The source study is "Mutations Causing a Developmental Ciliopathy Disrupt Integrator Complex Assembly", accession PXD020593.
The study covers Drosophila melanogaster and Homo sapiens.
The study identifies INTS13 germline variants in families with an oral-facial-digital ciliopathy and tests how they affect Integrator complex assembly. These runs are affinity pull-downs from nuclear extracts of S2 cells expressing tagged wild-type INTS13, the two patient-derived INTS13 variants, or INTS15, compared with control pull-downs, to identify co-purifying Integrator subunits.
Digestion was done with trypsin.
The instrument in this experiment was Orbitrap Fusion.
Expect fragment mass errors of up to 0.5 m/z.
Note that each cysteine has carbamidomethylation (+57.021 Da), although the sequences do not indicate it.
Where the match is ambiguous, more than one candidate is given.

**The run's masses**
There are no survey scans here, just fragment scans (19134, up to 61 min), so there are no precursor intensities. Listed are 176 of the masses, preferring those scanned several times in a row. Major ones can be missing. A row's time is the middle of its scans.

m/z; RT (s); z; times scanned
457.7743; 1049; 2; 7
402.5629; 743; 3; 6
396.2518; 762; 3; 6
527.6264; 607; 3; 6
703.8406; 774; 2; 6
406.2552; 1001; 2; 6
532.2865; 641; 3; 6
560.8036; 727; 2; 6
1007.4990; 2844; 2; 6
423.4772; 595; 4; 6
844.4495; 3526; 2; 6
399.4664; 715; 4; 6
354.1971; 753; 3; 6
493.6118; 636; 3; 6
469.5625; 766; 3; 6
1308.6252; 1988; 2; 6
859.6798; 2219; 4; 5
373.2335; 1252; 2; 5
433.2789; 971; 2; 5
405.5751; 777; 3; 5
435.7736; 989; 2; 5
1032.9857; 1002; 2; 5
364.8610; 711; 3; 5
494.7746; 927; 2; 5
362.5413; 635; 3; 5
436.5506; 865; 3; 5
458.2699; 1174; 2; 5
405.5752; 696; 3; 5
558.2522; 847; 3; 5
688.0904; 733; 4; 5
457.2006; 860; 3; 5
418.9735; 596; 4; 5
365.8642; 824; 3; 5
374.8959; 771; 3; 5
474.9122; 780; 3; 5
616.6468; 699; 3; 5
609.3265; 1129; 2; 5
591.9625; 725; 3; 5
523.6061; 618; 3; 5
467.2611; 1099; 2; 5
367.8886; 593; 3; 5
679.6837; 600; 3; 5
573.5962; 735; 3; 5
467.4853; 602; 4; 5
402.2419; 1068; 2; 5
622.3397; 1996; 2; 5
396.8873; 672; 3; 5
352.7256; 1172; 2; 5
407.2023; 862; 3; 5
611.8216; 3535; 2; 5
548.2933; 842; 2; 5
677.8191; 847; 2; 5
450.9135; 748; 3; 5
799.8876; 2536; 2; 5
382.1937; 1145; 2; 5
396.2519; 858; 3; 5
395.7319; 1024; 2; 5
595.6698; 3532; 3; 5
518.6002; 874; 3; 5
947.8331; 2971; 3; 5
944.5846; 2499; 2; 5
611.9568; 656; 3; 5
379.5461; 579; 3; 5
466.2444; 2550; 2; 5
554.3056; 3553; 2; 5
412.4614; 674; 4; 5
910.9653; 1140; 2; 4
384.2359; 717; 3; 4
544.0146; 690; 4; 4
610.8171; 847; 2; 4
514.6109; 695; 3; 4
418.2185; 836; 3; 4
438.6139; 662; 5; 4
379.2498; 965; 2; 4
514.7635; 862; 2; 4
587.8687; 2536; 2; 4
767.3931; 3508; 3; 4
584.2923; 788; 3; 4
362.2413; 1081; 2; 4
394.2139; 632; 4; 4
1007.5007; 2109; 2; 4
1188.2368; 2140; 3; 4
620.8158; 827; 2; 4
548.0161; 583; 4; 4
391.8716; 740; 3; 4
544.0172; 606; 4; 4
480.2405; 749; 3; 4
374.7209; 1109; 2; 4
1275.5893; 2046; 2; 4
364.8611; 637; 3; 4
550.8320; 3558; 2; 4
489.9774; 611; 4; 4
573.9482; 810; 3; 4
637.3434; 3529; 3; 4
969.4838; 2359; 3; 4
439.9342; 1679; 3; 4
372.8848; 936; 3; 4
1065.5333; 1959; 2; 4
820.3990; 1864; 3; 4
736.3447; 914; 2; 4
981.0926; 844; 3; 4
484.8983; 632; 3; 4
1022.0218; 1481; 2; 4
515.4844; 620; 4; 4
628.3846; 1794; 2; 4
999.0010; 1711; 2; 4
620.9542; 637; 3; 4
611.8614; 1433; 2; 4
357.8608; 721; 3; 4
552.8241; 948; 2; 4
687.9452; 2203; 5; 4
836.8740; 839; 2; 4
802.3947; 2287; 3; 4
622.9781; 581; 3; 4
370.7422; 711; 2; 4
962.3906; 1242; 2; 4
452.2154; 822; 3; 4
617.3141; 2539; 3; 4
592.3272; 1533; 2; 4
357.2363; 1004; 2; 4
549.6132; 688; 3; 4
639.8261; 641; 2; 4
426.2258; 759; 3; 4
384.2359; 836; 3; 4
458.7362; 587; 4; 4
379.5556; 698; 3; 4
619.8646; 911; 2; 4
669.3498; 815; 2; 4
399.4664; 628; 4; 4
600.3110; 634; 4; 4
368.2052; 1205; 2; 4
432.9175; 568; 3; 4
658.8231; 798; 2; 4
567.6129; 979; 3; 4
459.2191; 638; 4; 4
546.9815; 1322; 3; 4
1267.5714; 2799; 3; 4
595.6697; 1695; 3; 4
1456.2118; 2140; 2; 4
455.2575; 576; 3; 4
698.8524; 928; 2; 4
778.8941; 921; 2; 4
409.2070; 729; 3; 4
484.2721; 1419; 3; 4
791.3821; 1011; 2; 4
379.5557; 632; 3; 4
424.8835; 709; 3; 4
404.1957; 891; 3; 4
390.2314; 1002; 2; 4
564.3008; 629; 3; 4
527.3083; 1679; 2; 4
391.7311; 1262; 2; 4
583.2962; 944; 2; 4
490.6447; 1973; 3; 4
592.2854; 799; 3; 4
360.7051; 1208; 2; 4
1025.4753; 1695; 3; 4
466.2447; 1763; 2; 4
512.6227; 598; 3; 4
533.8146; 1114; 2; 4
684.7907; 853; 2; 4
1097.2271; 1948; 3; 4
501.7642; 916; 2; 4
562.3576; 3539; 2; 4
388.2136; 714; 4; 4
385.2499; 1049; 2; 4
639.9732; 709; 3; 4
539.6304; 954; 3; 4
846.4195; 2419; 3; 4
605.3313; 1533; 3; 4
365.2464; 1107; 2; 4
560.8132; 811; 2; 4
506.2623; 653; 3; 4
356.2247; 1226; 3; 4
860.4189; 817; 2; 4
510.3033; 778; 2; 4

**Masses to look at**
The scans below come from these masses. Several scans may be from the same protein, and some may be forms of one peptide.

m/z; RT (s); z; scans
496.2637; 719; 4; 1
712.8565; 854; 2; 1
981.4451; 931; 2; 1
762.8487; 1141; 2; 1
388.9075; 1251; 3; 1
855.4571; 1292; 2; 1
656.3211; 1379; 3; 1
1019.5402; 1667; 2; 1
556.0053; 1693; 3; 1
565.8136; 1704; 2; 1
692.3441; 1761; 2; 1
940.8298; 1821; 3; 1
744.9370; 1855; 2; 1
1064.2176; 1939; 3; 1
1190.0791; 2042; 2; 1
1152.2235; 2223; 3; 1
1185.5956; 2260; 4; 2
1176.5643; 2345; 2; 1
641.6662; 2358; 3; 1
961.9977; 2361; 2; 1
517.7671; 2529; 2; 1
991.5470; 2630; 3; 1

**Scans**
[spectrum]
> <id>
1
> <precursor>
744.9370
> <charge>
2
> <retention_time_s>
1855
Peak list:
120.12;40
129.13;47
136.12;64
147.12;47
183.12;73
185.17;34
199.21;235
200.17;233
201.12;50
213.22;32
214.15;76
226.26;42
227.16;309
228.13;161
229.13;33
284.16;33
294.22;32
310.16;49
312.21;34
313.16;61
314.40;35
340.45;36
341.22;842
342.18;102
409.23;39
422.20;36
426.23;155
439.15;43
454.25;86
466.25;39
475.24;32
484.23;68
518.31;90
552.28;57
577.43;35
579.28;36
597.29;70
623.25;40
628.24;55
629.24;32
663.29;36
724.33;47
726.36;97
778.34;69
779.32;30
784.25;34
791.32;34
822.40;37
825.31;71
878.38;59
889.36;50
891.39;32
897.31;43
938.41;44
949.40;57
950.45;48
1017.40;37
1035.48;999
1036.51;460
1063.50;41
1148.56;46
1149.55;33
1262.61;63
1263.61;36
Candidate peptides:
- ILNIPLTTALEYK, probability 99%
Source protein: Eukaryotic translation initiation factor 4E homologous protein, isoform D (eIF4EHP, A0A0B4JDB9)
Fragment annotation: 129.13 y1-H2O, 136.12 imm Y, 147.12 y1, 199.21 a2, 227.16 b2, 310.16 y2, 313.16 a3, 341.22 b3, 422.20 y3-NH3, 426.23 a4, 439.15 y3, 454.25 b4, 518.31 y9++, 552.28 y4, 623.25 y5, 724.33 y6, 825.31 y7, 938.41 y8, 1035.48 y9, 1036.51 y9 M+1, 1148.56 y10, 1149.55 y10 M+1, 1262.61 y11, 1263.61 y11 M+1

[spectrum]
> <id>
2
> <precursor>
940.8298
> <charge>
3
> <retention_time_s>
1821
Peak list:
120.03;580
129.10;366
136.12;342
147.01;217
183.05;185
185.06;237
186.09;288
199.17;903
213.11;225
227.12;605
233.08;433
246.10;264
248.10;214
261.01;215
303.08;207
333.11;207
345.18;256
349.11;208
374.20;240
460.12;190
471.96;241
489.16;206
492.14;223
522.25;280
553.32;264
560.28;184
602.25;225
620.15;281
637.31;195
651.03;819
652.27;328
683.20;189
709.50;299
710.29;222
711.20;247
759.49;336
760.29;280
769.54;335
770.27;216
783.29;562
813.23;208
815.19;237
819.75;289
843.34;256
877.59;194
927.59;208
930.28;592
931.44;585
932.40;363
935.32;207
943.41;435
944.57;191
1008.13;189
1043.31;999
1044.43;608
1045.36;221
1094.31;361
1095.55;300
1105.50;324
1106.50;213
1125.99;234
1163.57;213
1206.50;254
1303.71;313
Candidate peptides:
- KGPFNVSIVYGQQVPYPDQTIGVWK, probability 99%
Source protein: Hsc70Cb, isoform G (Hsp110, M9MSL3)
Fragment annotation: 120.03 imm F, 129.10 y1-H2O, 136.12 imm Y, 147.01 y1, 186.09 b2, 333.11 y2, 471.96 b9++, 489.16 y4, 522.25 y9++, 553.32 b10++, 602.25 y5, 759.49 b14++, 843.34 b8, 1043.31 y9, 1044.43 y9 M+1, 1105.50 b10, 1106.50 b10 M+1, 1206.50 y10, 1303.71 y11

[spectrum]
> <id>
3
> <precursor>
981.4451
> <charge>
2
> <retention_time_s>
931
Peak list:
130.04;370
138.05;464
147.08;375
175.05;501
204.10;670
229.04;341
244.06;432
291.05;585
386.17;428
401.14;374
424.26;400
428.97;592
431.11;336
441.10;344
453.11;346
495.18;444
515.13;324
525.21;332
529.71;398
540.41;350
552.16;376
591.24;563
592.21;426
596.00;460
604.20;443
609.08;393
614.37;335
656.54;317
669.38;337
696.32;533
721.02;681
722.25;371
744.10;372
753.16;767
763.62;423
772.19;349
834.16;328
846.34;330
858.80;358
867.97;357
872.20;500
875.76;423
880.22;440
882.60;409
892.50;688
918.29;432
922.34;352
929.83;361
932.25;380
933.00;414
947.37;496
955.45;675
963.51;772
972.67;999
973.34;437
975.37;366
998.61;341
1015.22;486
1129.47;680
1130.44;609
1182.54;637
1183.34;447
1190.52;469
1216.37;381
Candidate peptides:
- NYDEHLKDLQDEESAR, probability 90%
Source protein: Nuclear pore complex protein Nup50 (Nup50, Q7K0D8)
Fragment annotation: 175.05 y1, 591.24 y5, 721.02 y12++, 772.19 b6, 834.16 y7, 947.37 y8, 972.67 precursor-H2O++, 1190.52 y10

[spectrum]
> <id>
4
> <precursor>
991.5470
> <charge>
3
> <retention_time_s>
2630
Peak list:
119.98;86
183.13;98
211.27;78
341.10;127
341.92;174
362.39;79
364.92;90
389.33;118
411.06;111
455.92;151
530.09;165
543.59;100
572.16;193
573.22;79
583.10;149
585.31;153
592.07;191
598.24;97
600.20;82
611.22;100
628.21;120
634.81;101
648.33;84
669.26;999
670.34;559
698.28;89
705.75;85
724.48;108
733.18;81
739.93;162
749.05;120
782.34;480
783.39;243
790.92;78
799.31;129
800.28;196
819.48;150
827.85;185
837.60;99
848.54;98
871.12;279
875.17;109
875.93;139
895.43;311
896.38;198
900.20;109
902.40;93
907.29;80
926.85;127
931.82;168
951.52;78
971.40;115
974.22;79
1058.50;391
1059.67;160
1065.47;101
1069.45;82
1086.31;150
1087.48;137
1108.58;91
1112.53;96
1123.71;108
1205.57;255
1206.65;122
Candidate peptides:
- QACLVNLTADPILSGTLFYLLPQGLVR, probability 90%
Source protein: SD04054p (neb, Q960F4)
Fragment annotation: 119.98 imm F, 341.92 b3-H2O, 572.16 b5 or y5, 669.26 y6, 670.34 y6 M+1, 705.75 b13++, 739.93 b14-H2O++, 749.05 b14++, 782.34 y7, 783.39 y7 M+1, 799.31 b7, 827.85 b16++, 895.43 y8, 896.38 y8 M+1, 900.20 b8, 971.40 b9, 1058.50 y9, 1059.67 y9 M+1, 1086.31 b10, 1205.57 y10, 1206.65 y10 M+1

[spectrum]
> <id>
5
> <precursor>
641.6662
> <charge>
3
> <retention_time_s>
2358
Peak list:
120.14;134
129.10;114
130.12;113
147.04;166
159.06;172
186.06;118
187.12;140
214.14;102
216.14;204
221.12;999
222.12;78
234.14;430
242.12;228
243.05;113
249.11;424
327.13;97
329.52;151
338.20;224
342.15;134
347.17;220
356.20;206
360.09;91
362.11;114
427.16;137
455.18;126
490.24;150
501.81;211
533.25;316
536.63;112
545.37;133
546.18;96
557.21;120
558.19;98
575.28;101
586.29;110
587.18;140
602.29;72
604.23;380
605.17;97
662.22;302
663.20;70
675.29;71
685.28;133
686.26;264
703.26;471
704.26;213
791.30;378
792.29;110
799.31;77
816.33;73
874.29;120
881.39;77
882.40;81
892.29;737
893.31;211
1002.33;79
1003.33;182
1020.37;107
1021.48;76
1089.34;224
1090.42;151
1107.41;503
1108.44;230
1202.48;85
Candidate peptides:
- TFLQNVLSQTEEWLSK, probability 99%
Source protein: Mitotic spindle assembly checkpoint protein MAD2A (mad2, Q9VRQ2)
Fragment annotation: 120.14 imm F, 129.10 y1-H2O, 147.04 y1, 159.06 imm W, 221.12 a2, 234.14 y2, 249.11 b2, 347.17 y3, 362.11 b3, 490.24 b4, 501.81 y8-H2O++, 533.25 y4, 545.37 y9-H2O++, 586.29 b5-H2O, 587.18 b5-NH3, 604.23 b5, 605.17 b5 M+1, 662.22 y5, 663.20 y5 M+1, 675.29 a6, 685.28 b6-H2O, 686.26 b6-NH3, 703.26 b6, 704.26 b6 M+1, 791.30 y6, 792.29 y6 M+1, 799.31 b7-NH3, 816.33 b7, 892.29 y7, 893.31 y7 M+1, 1002.33 y8-H2O, 1020.37 y8, 1021.48 y8 M+1, 1107.41 y9, 1108.44 y9 M+1, 1202.48 y10-H2O

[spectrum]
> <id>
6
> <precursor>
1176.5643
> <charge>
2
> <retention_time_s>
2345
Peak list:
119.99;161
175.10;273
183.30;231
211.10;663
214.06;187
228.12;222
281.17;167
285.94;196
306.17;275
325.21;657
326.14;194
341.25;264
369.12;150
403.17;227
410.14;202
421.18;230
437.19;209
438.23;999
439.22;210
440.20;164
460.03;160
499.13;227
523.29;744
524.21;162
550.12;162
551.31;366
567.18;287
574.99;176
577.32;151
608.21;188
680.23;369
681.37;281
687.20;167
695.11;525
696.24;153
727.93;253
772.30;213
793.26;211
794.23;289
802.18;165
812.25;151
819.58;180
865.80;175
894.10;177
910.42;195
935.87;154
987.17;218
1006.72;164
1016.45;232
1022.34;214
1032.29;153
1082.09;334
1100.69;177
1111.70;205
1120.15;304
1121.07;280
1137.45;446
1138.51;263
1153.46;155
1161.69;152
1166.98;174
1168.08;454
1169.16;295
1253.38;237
Candidate peptides:
- LPLNIECFLDDIDVSSSMQR, probability 99%
Source protein: Hsc70Cb, isoform G (Hsp110, M9MSL3)
Fragment annotation: 119.99 imm F, 175.10 y1, 211.10 b2, 306.17 b3-H2O, 410.14 a4, 421.18 b4-NH3, 438.23 b4, 439.22 b4 M+1, 523.29 a5, 551.31 b5, 608.21 y5, 680.23 b6, 695.11 y6, 696.24 y6 M+1, 794.23 y7, 1022.34 y9, 1120.15 y19++, 1137.45 y10, 1138.51 y10 M+1

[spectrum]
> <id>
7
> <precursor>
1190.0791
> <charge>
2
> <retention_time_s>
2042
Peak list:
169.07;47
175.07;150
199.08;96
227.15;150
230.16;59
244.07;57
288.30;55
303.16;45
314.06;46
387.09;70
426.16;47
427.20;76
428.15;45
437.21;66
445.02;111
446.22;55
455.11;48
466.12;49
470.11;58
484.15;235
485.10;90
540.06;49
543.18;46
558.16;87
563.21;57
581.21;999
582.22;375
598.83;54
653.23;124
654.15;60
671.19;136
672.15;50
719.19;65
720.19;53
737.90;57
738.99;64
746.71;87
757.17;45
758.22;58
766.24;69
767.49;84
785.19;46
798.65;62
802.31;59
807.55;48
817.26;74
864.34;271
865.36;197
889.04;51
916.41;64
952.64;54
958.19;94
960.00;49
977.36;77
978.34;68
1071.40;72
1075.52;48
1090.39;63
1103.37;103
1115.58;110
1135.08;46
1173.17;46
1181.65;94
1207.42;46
Candidate peptides:
- IIIDSEIMQEDDLPWPPPDR, probability 99%
Source protein: Protein mago nashi (mago, P49028)
Fragment annotation: 175.07 y1, 199.08 a2, 227.15 b2, 387.09 y3, 427.20 a4, 437.21 b4-H2O, 455.11 b4, 466.12 y4-H2O, 484.15 y4, 485.10 y4 M+1, 563.21 y5-H2O, 581.21 y5, 582.22 y5 M+1, 653.23 b6-H2O, 654.15 b6-H2O M+1, 671.19 b6, 672.15 b6 M+1, 767.49 y6, 864.34 y7, 977.36 y8, 1075.52 y9-NH3, 1207.42 y10

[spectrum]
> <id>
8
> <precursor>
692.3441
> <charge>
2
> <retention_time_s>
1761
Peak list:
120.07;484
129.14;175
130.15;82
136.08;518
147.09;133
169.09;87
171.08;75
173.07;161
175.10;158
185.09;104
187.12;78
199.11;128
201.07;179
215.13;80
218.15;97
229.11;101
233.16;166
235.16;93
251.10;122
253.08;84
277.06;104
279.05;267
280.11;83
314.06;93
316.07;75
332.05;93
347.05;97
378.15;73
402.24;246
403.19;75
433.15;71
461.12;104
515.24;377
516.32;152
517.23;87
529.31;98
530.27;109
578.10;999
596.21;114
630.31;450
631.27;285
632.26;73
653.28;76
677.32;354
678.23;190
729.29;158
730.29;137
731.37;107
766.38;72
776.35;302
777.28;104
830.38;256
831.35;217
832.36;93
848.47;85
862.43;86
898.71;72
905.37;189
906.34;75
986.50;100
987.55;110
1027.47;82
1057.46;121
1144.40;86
Candidate peptides:
- ESDFEVFQALAK, probability 99%
Source protein: 5'-AMP-activated protein kinase subunit beta-1 (alc, A1Z7Q8)
Fragment annotation: 120.07 imm F, 129.14 y1-H2O, 147.09 y1, 199.11 b2-H2O, 201.07 y2-NH3, 218.15 y2, 314.06 b3-H2O, 332.05 b3, 402.24 y4, 403.19 y4 M+1, 461.12 b4-H2O, 530.27 y5, 677.32 y6, 678.23 y6 M+1, 776.35 y7, 777.28 y7 M+1, 905.37 y8, 906.34 y8 M+1

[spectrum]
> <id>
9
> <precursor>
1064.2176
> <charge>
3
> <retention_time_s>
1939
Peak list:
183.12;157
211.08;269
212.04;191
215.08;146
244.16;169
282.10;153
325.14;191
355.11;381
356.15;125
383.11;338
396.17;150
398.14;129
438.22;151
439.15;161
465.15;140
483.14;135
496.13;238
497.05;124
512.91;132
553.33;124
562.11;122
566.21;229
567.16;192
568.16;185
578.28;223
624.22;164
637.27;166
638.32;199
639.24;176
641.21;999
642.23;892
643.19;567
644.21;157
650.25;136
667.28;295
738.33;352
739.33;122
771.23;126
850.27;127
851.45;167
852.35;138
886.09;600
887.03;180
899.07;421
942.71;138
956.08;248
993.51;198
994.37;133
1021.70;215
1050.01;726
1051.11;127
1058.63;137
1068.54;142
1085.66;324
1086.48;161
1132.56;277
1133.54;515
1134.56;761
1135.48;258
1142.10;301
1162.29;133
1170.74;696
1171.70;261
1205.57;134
Candidate peptides:
- NPLASLAALGLAGMNPASTGGINHTGELSASAAR, probability 90%
Source protein: IP17311p (mub, A4IJ59)
Fragment annotation: 325.14 b3, 396.17 b4, 465.15 b5-H2O, 483.14 b5, 562.11 y6, 578.28 b6-H2O, 650.25 b7-NH3, 667.28 b7, 738.33 b8, 739.33 b8 M+1, 850.27 y18++, 851.45 b9, 899.07 y19++, 956.08 y20++, 1021.70 y21++ or b11, 1050.01 y22++, 1085.66 y23++, 1132.56 b13-NH3, 1142.10 y24++, 1170.74 y25++

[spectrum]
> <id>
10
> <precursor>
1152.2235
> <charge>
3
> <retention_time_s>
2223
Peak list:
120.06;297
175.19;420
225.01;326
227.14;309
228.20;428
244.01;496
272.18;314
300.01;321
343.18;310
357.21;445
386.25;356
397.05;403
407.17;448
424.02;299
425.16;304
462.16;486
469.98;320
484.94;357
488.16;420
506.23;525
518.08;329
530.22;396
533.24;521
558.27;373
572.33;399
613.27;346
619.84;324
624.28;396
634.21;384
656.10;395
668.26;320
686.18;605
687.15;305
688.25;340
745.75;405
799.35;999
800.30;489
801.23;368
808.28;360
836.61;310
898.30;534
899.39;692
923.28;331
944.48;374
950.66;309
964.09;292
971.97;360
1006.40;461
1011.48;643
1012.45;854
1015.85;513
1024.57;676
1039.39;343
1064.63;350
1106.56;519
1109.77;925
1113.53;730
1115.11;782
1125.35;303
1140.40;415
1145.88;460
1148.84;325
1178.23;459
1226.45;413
Candidate peptides:
- SHSIFNIVLNLTDLSSDDGLSSDTDSSTASSLR, probability 99%
Source protein: SD04054p (neb, Q960F4)
Fragment annotation: 120.06 imm F, 175.19 y1, 225.01 b2, 425.16 b4, 462.16 y4, 506.23 b9++, 533.24 y5, 572.33 b5, 634.21 y6, 686.18 b6, 687.15 b6 M+1, 799.35 b7, 800.30 b7 M+1, 808.28 y8, 898.30 b8, 923.28 y9, 944.48 y19++, 1011.48 b9, 1024.57 y10, 1115.11 b21++, 1226.45 y12

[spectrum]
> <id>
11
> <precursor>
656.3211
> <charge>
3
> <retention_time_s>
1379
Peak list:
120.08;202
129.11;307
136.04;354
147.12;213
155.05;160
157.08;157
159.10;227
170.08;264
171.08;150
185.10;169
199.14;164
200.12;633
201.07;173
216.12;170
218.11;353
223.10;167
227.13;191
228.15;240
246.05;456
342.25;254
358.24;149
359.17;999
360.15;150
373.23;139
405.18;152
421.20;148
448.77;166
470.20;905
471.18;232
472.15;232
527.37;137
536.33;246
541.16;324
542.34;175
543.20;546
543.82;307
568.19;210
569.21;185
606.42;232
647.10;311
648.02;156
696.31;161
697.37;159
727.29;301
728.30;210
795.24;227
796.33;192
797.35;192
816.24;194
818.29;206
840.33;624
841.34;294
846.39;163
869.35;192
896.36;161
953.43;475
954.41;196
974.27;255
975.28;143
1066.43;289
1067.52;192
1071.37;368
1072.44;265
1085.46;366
Candidate peptides:
- GPHIYQVTPSATFFNCK, probability 99%
Source protein: Proteasome subunit alpha type-1 (Prosalpha6, P12881)
Fragment annotation: 120.08 imm F, 129.11 y1-H2O, 136.04 imm Y, 147.12 y1, 155.05 b2, 358.24 y5++, 405.18 b4, 421.20 y3, 448.77 b8++, 536.33 y9++, 541.16 b10++, 568.19 y4 or b5, 696.31 b6, 795.24 b7, 816.24 y6, 869.35 y7-H2O, 896.36 b8, 974.27 y8, 975.28 y8 M+1, 1071.37 y9, 1072.44 y9 M+1

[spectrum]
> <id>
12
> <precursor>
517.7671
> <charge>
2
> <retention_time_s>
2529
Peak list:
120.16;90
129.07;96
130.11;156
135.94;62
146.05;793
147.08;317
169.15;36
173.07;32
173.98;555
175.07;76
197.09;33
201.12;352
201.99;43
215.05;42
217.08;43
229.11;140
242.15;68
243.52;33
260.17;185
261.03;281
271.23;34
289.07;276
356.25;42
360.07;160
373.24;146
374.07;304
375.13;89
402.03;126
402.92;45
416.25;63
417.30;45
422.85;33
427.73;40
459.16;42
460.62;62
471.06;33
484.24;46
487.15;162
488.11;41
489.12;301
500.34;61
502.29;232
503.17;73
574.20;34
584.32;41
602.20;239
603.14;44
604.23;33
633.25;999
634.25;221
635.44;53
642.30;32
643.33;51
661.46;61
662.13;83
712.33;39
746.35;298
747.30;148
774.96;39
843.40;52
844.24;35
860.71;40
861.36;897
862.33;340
Candidate peptides:
- [Acetyl]-MDLMELLK, probability 99%
Source protein: Nuclear pore complex protein Nup93-1 (Nup93-1, Q9XZ06)
Fragment annotation: 129.07 y1-H2O, 130.11 y1-NH3, 146.05 a1, 147.08 y1, 173.98 b1, 242.15 y2-H2O, 260.17 y2, 261.03 a2, 289.07 b2, 356.25 y3-NH3, 373.24 y3, 374.07 a3, 402.03 b3, 402.92 b3 M+1, 484.24 y4-H2O, 502.29 y4, 503.17 y4 M+1, 633.25 y5, 634.25 y5 M+1, 662.13 b5, 746.35 y6, 747.30 y6 M+1, 843.40 y7-H2O, 844.24 y7-H2O M+1, 861.36 y7, 862.33 y7 M+1

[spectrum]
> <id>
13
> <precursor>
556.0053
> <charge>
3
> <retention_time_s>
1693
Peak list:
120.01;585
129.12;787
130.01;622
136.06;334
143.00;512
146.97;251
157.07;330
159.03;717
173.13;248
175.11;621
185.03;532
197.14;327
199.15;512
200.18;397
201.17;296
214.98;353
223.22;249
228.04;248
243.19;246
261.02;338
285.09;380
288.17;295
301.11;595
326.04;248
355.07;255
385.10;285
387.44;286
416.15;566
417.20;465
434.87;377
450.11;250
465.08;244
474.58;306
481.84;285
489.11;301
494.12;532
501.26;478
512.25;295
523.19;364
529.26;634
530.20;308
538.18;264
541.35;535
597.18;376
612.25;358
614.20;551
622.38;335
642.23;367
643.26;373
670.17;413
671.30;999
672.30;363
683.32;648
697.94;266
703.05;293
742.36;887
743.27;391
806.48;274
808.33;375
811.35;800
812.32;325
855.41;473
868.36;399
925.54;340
Candidate peptides:
- KALLDAAQIAGLNVLR, probability 99%
Source protein: Hsc70Cb, isoform G (Hsp110, M9MSL3)
Fragment annotation: 157.07 y1-H2O or b3++, 175.11 y1, 285.09 a3, 288.17 y2, 501.26 y4, 541.35 b5, 612.25 b6, 614.20 y5, 671.30 y6, 672.30 y6 M+1, 683.32 b7, 742.36 y7, 743.27 y7 M+1, 811.35 b8, 812.32 b8 M+1, 855.41 y8

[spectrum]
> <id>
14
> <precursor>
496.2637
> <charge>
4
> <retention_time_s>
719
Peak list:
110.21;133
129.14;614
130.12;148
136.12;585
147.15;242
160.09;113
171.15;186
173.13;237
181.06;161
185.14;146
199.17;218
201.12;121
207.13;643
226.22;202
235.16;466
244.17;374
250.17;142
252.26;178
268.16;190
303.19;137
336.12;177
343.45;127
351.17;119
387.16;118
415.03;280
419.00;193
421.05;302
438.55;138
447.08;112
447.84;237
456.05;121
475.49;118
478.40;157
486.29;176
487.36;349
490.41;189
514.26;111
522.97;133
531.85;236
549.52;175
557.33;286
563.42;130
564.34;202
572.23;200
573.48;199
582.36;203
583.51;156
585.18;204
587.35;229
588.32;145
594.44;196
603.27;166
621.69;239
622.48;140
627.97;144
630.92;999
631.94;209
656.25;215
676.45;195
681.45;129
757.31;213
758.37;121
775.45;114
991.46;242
Candidate peptides:
- AYTPSTTPTAPHTVAGGKPK, probability 99%
Source protein: Protein suppressor 2 of zeste (Su(z)2, P25172)
Fragment annotation: 110.21 imm H, 129.14 y1-H2O, 136.12 imm Y, 147.15 y1, 207.13 a2, 226.22 y2-H2O, 235.16 b2, 244.17 y2, 336.12 b3, 421.05 y13+++, 486.29 y5, 487.36 b10-H2O++ or y10-H2O++, 531.85 y11++, 557.33 y6, 582.36 y12++, 603.27 b6-H2O, 630.92 y13++, 656.25 y7, 681.45 y14++, 757.31 y8, 758.37 y8 M+1, 775.45 y16++, 991.46 b10 or y10

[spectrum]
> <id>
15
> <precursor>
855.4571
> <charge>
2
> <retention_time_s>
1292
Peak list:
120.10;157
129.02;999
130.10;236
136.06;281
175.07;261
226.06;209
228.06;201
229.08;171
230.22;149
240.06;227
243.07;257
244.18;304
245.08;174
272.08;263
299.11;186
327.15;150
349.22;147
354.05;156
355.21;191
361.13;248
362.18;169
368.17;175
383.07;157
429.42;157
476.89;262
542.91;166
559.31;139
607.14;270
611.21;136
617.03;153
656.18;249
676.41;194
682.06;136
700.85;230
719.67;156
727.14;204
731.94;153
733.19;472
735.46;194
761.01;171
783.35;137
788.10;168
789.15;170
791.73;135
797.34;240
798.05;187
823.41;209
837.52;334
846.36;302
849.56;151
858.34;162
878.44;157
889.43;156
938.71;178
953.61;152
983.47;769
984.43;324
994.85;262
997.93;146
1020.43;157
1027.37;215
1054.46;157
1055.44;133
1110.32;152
Candidate peptides:
- AAALAEEAPPVLSSNAAK, probability 90%
Source protein: Protein suppressor 2 of zeste (Su(z)2, P25172)
Fragment annotation: 129.02 y1-H2O, 272.08 y3-NH3, 299.11 a4, 327.15 b4, 656.18 b7, 727.14 b8, 789.15 y8, 846.36 precursor-H2O++, 983.47 y10, 984.43 y10 M+1, 1020.43 b11, 1054.46 y11, 1055.44 y11 M+1

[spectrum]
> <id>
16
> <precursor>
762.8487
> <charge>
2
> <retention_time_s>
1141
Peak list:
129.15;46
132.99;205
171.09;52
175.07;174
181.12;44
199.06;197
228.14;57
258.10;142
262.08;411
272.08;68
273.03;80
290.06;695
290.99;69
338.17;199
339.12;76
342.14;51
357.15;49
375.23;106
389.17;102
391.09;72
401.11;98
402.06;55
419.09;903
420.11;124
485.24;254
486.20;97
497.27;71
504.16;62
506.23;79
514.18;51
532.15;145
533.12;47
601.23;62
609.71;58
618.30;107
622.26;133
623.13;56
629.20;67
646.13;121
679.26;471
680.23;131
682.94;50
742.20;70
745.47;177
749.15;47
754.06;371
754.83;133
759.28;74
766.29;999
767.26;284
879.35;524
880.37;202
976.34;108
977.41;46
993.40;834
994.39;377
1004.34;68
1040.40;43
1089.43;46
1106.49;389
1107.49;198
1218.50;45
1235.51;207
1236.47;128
Candidate peptides:
- CEELNLSGHFYR, probability 99%
Source protein: Large ribosomal subunit protein uL13 (RpL13A, Q9VNE9)
Fragment annotation: 132.99 a1, 175.07 y1, 262.08 a2, 272.08 b2-H2O, 273.03 b2-NH3, 290.06 b2, 338.17 y2, 391.09 a3, 401.11 b3-H2O, 419.09 b3, 420.11 b3 M+1, 485.24 y3, 486.20 y3 M+1, 497.27 y8++, 504.16 a4, 514.18 b4-H2O, 532.15 b4, 533.12 b4 M+1, 618.30 y10++ or a5, 622.26 y4, 623.13 y4 M+1, 629.20 b5-NH3, 646.13 b5, 679.26 y5, 680.23 y5 M+1, 682.94 y11++, 742.20 b6-NH3, 754.06 precursor-H2O++, 759.28 b6, 766.29 y6, 767.26 y6 M+1, 879.35 y7, 880.37 y7 M+1, 976.34 y8-NH3, 977.41 y8-NH3 M+1, 993.40 y8, 994.39 y8 M+1, 1040.40 b9, 1089.43 y9-NH3, 1106.49 y9, 1107.49 y9 M+1, 1218.50 y10-NH3, 1235.51 y10, 1236.47 y10 M+1

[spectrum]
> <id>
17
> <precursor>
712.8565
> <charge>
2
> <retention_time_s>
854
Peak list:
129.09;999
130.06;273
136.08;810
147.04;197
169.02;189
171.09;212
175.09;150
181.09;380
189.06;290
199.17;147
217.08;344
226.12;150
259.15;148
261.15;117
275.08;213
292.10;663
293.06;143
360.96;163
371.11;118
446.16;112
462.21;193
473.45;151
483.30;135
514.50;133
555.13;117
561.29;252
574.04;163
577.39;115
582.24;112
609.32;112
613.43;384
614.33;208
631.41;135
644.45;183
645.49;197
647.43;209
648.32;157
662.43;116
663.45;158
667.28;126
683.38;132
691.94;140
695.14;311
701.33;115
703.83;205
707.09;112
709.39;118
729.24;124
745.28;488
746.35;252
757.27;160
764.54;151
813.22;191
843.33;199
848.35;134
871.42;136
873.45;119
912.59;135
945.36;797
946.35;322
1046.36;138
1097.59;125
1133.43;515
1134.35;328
Candidate peptides:
- YQSTPSSIASAANK, probability 99%
Source protein: Protein suppressor 2 of zeste (Su(z)2, P25172)
Fragment annotation: 129.09 y1-H2O, 147.04 y1, 261.15 y2, 275.08 b2-NH3, 292.10 b2, 360.96 b3-H2O, 462.21 b4-H2O, 473.45 y10++, 561.29 y6, 577.39 b5, 631.41 y13++, 703.83 precursor-H2O++, 848.35 y9, 945.36 y10, 946.35 y10 M+1, 1046.36 y11, 1133.43 y12, 1134.35 y12 M+1

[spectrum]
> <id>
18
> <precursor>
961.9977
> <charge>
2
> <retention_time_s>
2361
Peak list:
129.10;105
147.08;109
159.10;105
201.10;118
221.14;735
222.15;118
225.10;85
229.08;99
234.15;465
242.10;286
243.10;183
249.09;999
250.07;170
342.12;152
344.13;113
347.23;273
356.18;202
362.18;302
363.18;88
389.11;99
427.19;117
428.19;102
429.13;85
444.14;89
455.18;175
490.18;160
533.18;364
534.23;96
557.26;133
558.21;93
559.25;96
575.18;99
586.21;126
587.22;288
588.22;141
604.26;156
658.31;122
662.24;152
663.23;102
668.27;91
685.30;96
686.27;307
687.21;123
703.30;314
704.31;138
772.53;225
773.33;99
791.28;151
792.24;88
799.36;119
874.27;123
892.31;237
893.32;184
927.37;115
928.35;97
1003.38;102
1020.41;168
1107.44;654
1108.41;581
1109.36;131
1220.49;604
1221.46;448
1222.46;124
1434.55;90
The same neutral mass as scan 5, in a different charge state and at about the same time. The peaks in common include scan 5's y2, y3, y4, y5, y6, y7, y8 and y9.
Candidate peptides:
- TFLQNVLSQTEEWLSK, probability 99%
Source protein: Mitotic spindle assembly checkpoint protein MAD2A (mad2, Q9VRQ2)
Fragment annotation: 129.10 y1-H2O, 147.08 y1, 159.10 imm W, 221.14 a2, 234.15 y2, 249.09 b2, 344.13 b3-H2O, 347.23 y3, 362.18 b3, 363.18 b3 M+1, 490.18 b4, 533.18 y4, 534.23 y4 M+1, 586.21 b5-H2O, 587.22 b5-NH3, 588.22 b5-NH3 M+1, 604.26 b5, 662.24 y5, 685.30 b6-H2O, 686.27 b6-NH3, 687.21 b6-NH3 M+1, 703.30 b6, 704.31 b6 M+1, 791.28 y6, 792.24 y6 M+1, 799.36 b7-NH3, 892.31 y7, 1003.38 y8-NH3, 1020.41 y8, 1107.44 y9, 1108.41 y9 M+1, 1220.49 y10, 1221.46 y10 M+1

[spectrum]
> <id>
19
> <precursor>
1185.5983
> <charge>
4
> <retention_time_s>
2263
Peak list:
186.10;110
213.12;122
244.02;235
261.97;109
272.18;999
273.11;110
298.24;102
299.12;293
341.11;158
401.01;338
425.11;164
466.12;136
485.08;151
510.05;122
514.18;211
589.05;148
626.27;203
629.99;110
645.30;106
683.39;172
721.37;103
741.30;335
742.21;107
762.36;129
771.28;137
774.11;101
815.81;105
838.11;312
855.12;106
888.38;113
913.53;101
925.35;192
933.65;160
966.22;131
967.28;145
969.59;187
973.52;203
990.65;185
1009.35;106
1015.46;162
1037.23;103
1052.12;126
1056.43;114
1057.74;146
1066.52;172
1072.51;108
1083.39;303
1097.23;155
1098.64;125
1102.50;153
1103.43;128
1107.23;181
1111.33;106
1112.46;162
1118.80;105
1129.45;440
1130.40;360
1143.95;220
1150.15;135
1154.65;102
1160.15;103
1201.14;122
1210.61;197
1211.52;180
Candidate peptides: not identified

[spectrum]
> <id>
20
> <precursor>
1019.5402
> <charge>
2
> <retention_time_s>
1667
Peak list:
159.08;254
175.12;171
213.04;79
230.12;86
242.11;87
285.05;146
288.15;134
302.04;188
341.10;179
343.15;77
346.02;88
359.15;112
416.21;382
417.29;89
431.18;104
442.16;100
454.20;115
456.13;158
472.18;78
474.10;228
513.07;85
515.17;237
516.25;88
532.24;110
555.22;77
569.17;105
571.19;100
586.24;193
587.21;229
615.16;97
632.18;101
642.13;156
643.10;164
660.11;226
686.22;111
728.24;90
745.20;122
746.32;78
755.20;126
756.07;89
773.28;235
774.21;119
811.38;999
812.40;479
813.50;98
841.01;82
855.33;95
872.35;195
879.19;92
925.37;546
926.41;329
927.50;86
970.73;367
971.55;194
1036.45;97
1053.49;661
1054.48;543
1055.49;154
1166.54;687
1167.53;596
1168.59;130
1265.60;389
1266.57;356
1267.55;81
Candidate peptides:
- WDETGAIVIQNPQAVQLR, probability 99%
Source protein: Mitotic spindle assembly checkpoint protein MAD2A (mad2, Q9VRQ2)
Fragment annotation: 175.12 y1, 288.15 y2, 302.04 b2, 416.21 y3, 417.29 y3 M+1, 431.18 b3, 515.17 y4, 516.25 y4 M+1, 532.24 b4, 571.19 b5-H2O, 586.24 y5, 632.18 a6, 642.13 b6-H2O, 660.11 b6, 745.20 a7, 755.20 b7-H2O, 773.28 b7, 774.21 b7 M+1, 811.38 y7, 812.40 y7 M+1, 872.35 b8, 925.37 y8, 926.41 y8 M+1, 1036.45 y9-NH3, 1053.49 y9, 1054.48 y9 M+1, 1166.54 y10, 1167.53 y10 M+1, 1265.60 y11, 1266.57 y11 M+1

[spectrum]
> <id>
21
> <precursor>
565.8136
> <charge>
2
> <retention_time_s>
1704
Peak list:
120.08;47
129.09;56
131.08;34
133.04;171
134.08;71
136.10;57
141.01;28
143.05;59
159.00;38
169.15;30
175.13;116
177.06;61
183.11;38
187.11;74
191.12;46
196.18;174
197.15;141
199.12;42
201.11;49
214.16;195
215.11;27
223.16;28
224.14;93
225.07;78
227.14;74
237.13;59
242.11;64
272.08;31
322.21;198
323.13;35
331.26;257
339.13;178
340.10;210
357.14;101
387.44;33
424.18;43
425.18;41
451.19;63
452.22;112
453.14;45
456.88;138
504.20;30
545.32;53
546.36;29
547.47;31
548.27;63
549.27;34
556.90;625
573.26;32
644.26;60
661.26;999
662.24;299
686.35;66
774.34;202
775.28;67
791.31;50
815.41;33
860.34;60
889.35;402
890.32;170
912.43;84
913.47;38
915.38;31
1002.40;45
Candidate peptides:
- QLDLPLEFR, probability 99%
Source protein: SD04054p (neb, Q960F4)
Fragment annotation: 120.08 imm F, 175.13 y1, 214.16 a2, 224.14 b2-H2O, 242.11 b2, 322.21 y2, 331.26 y5++, 339.13 b3-H2O, 340.10 b3-NH3, 357.14 b3, 451.19 y3, 452.22 b4-H2O, 556.90 precursor-H2O++, 644.26 y5-NH3, 661.26 y5, 774.34 y6, 775.28 y6 M+1, 791.31 b7-H2O, 889.35 y7, 890.32 y7 M+1, 1002.40 y8

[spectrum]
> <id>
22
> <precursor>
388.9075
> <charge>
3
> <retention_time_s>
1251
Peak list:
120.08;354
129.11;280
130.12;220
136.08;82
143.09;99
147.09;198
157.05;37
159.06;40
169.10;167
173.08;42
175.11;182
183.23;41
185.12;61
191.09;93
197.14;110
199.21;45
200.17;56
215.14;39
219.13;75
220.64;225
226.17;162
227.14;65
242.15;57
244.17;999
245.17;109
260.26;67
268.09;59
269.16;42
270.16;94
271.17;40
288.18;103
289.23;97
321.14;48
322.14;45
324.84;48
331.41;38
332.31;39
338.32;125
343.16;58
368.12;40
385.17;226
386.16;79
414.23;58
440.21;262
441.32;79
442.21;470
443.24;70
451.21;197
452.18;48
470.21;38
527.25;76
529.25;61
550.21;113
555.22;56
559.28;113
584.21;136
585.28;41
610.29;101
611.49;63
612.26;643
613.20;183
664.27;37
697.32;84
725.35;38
Candidate peptides: no reliable match

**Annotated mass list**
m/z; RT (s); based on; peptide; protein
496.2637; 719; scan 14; AYTPSTTPTAPHTVAGGKPK; Su(z)2
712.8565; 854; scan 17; YQSTPSSIASAANK; Su(z)2
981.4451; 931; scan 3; NYDEHLKDLQDEESAR; Nup50
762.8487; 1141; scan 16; CEELNLSGHFYR; RpL13A
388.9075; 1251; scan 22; unknown; -
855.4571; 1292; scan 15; AAALAEEAPPVLSSNAAK; Su(z)2
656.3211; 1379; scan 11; GPHIYQVTPSATFFNCK; Prosalpha6
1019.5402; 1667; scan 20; WDETGAIVIQNPQAVQLR; mad2
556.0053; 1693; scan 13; KALLDAAQIAGLNVLR; Hsp110
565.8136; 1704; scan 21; QLDLPLEFR; neb
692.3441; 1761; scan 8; ESDFEVFQALAK; alc
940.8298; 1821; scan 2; KGPFNVSIVYGQQVPYPDQTIGVWK; Hsp110
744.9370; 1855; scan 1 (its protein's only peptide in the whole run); ILNIPLTTALEYK; eIF4EHP (rests on one peptide)
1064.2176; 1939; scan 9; NPLASLAALGLAGMNPASTGGINHTGELSASAAR; mub
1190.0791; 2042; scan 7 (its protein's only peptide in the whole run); IIIDSEIMQEDDLPWPPPDR; mago (rests on one peptide)
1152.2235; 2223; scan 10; SHSIFNIVLNLTDLSSDDGLSSDTDSSTASSLR; neb
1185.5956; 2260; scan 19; unknown; -
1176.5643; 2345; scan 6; LPLNIECFLDDIDVSSSMQR; Hsp110
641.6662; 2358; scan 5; TFLQNVLSQTEEWLSK; mad2
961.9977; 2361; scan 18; TFLQNVLSQTEEWLSK; mad2
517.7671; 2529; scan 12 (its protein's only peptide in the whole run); [Acetyl]-MDLMELLK; Nup93-1 (rests on one peptide)
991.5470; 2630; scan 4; QACLVNLTADPILSGTLFYLLPQGLVR; neb

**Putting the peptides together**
- Scans 2, 6 and 13: 3 peptides of Hsc70Cb, isoform G (Hsp110, M9MSL3). These scans cover residues 154-169, 281-300 and 434-458 of its 836 residues.
- Scans 4, 10 and 21: 3 peptides of SD04054p (neb, Q960F4). These scans cover residues 259-291, 525-551 and 774-782 of its 1013 residues.
- Scans 5, 18 and 20: 2 peptides of Mitotic spindle assembly checkpoint protein MAD2A (mad2, Q9VRQ2). These scans cover residues 63-78 and 171-188 of its 207 residues.
- Scans 14, 15 and 17: 3 peptides of Protein suppressor 2 of zeste (Su(z)2, P25172). These scans cover residues 654-673, 731-744 and 1288-1305 of its 1368 residues.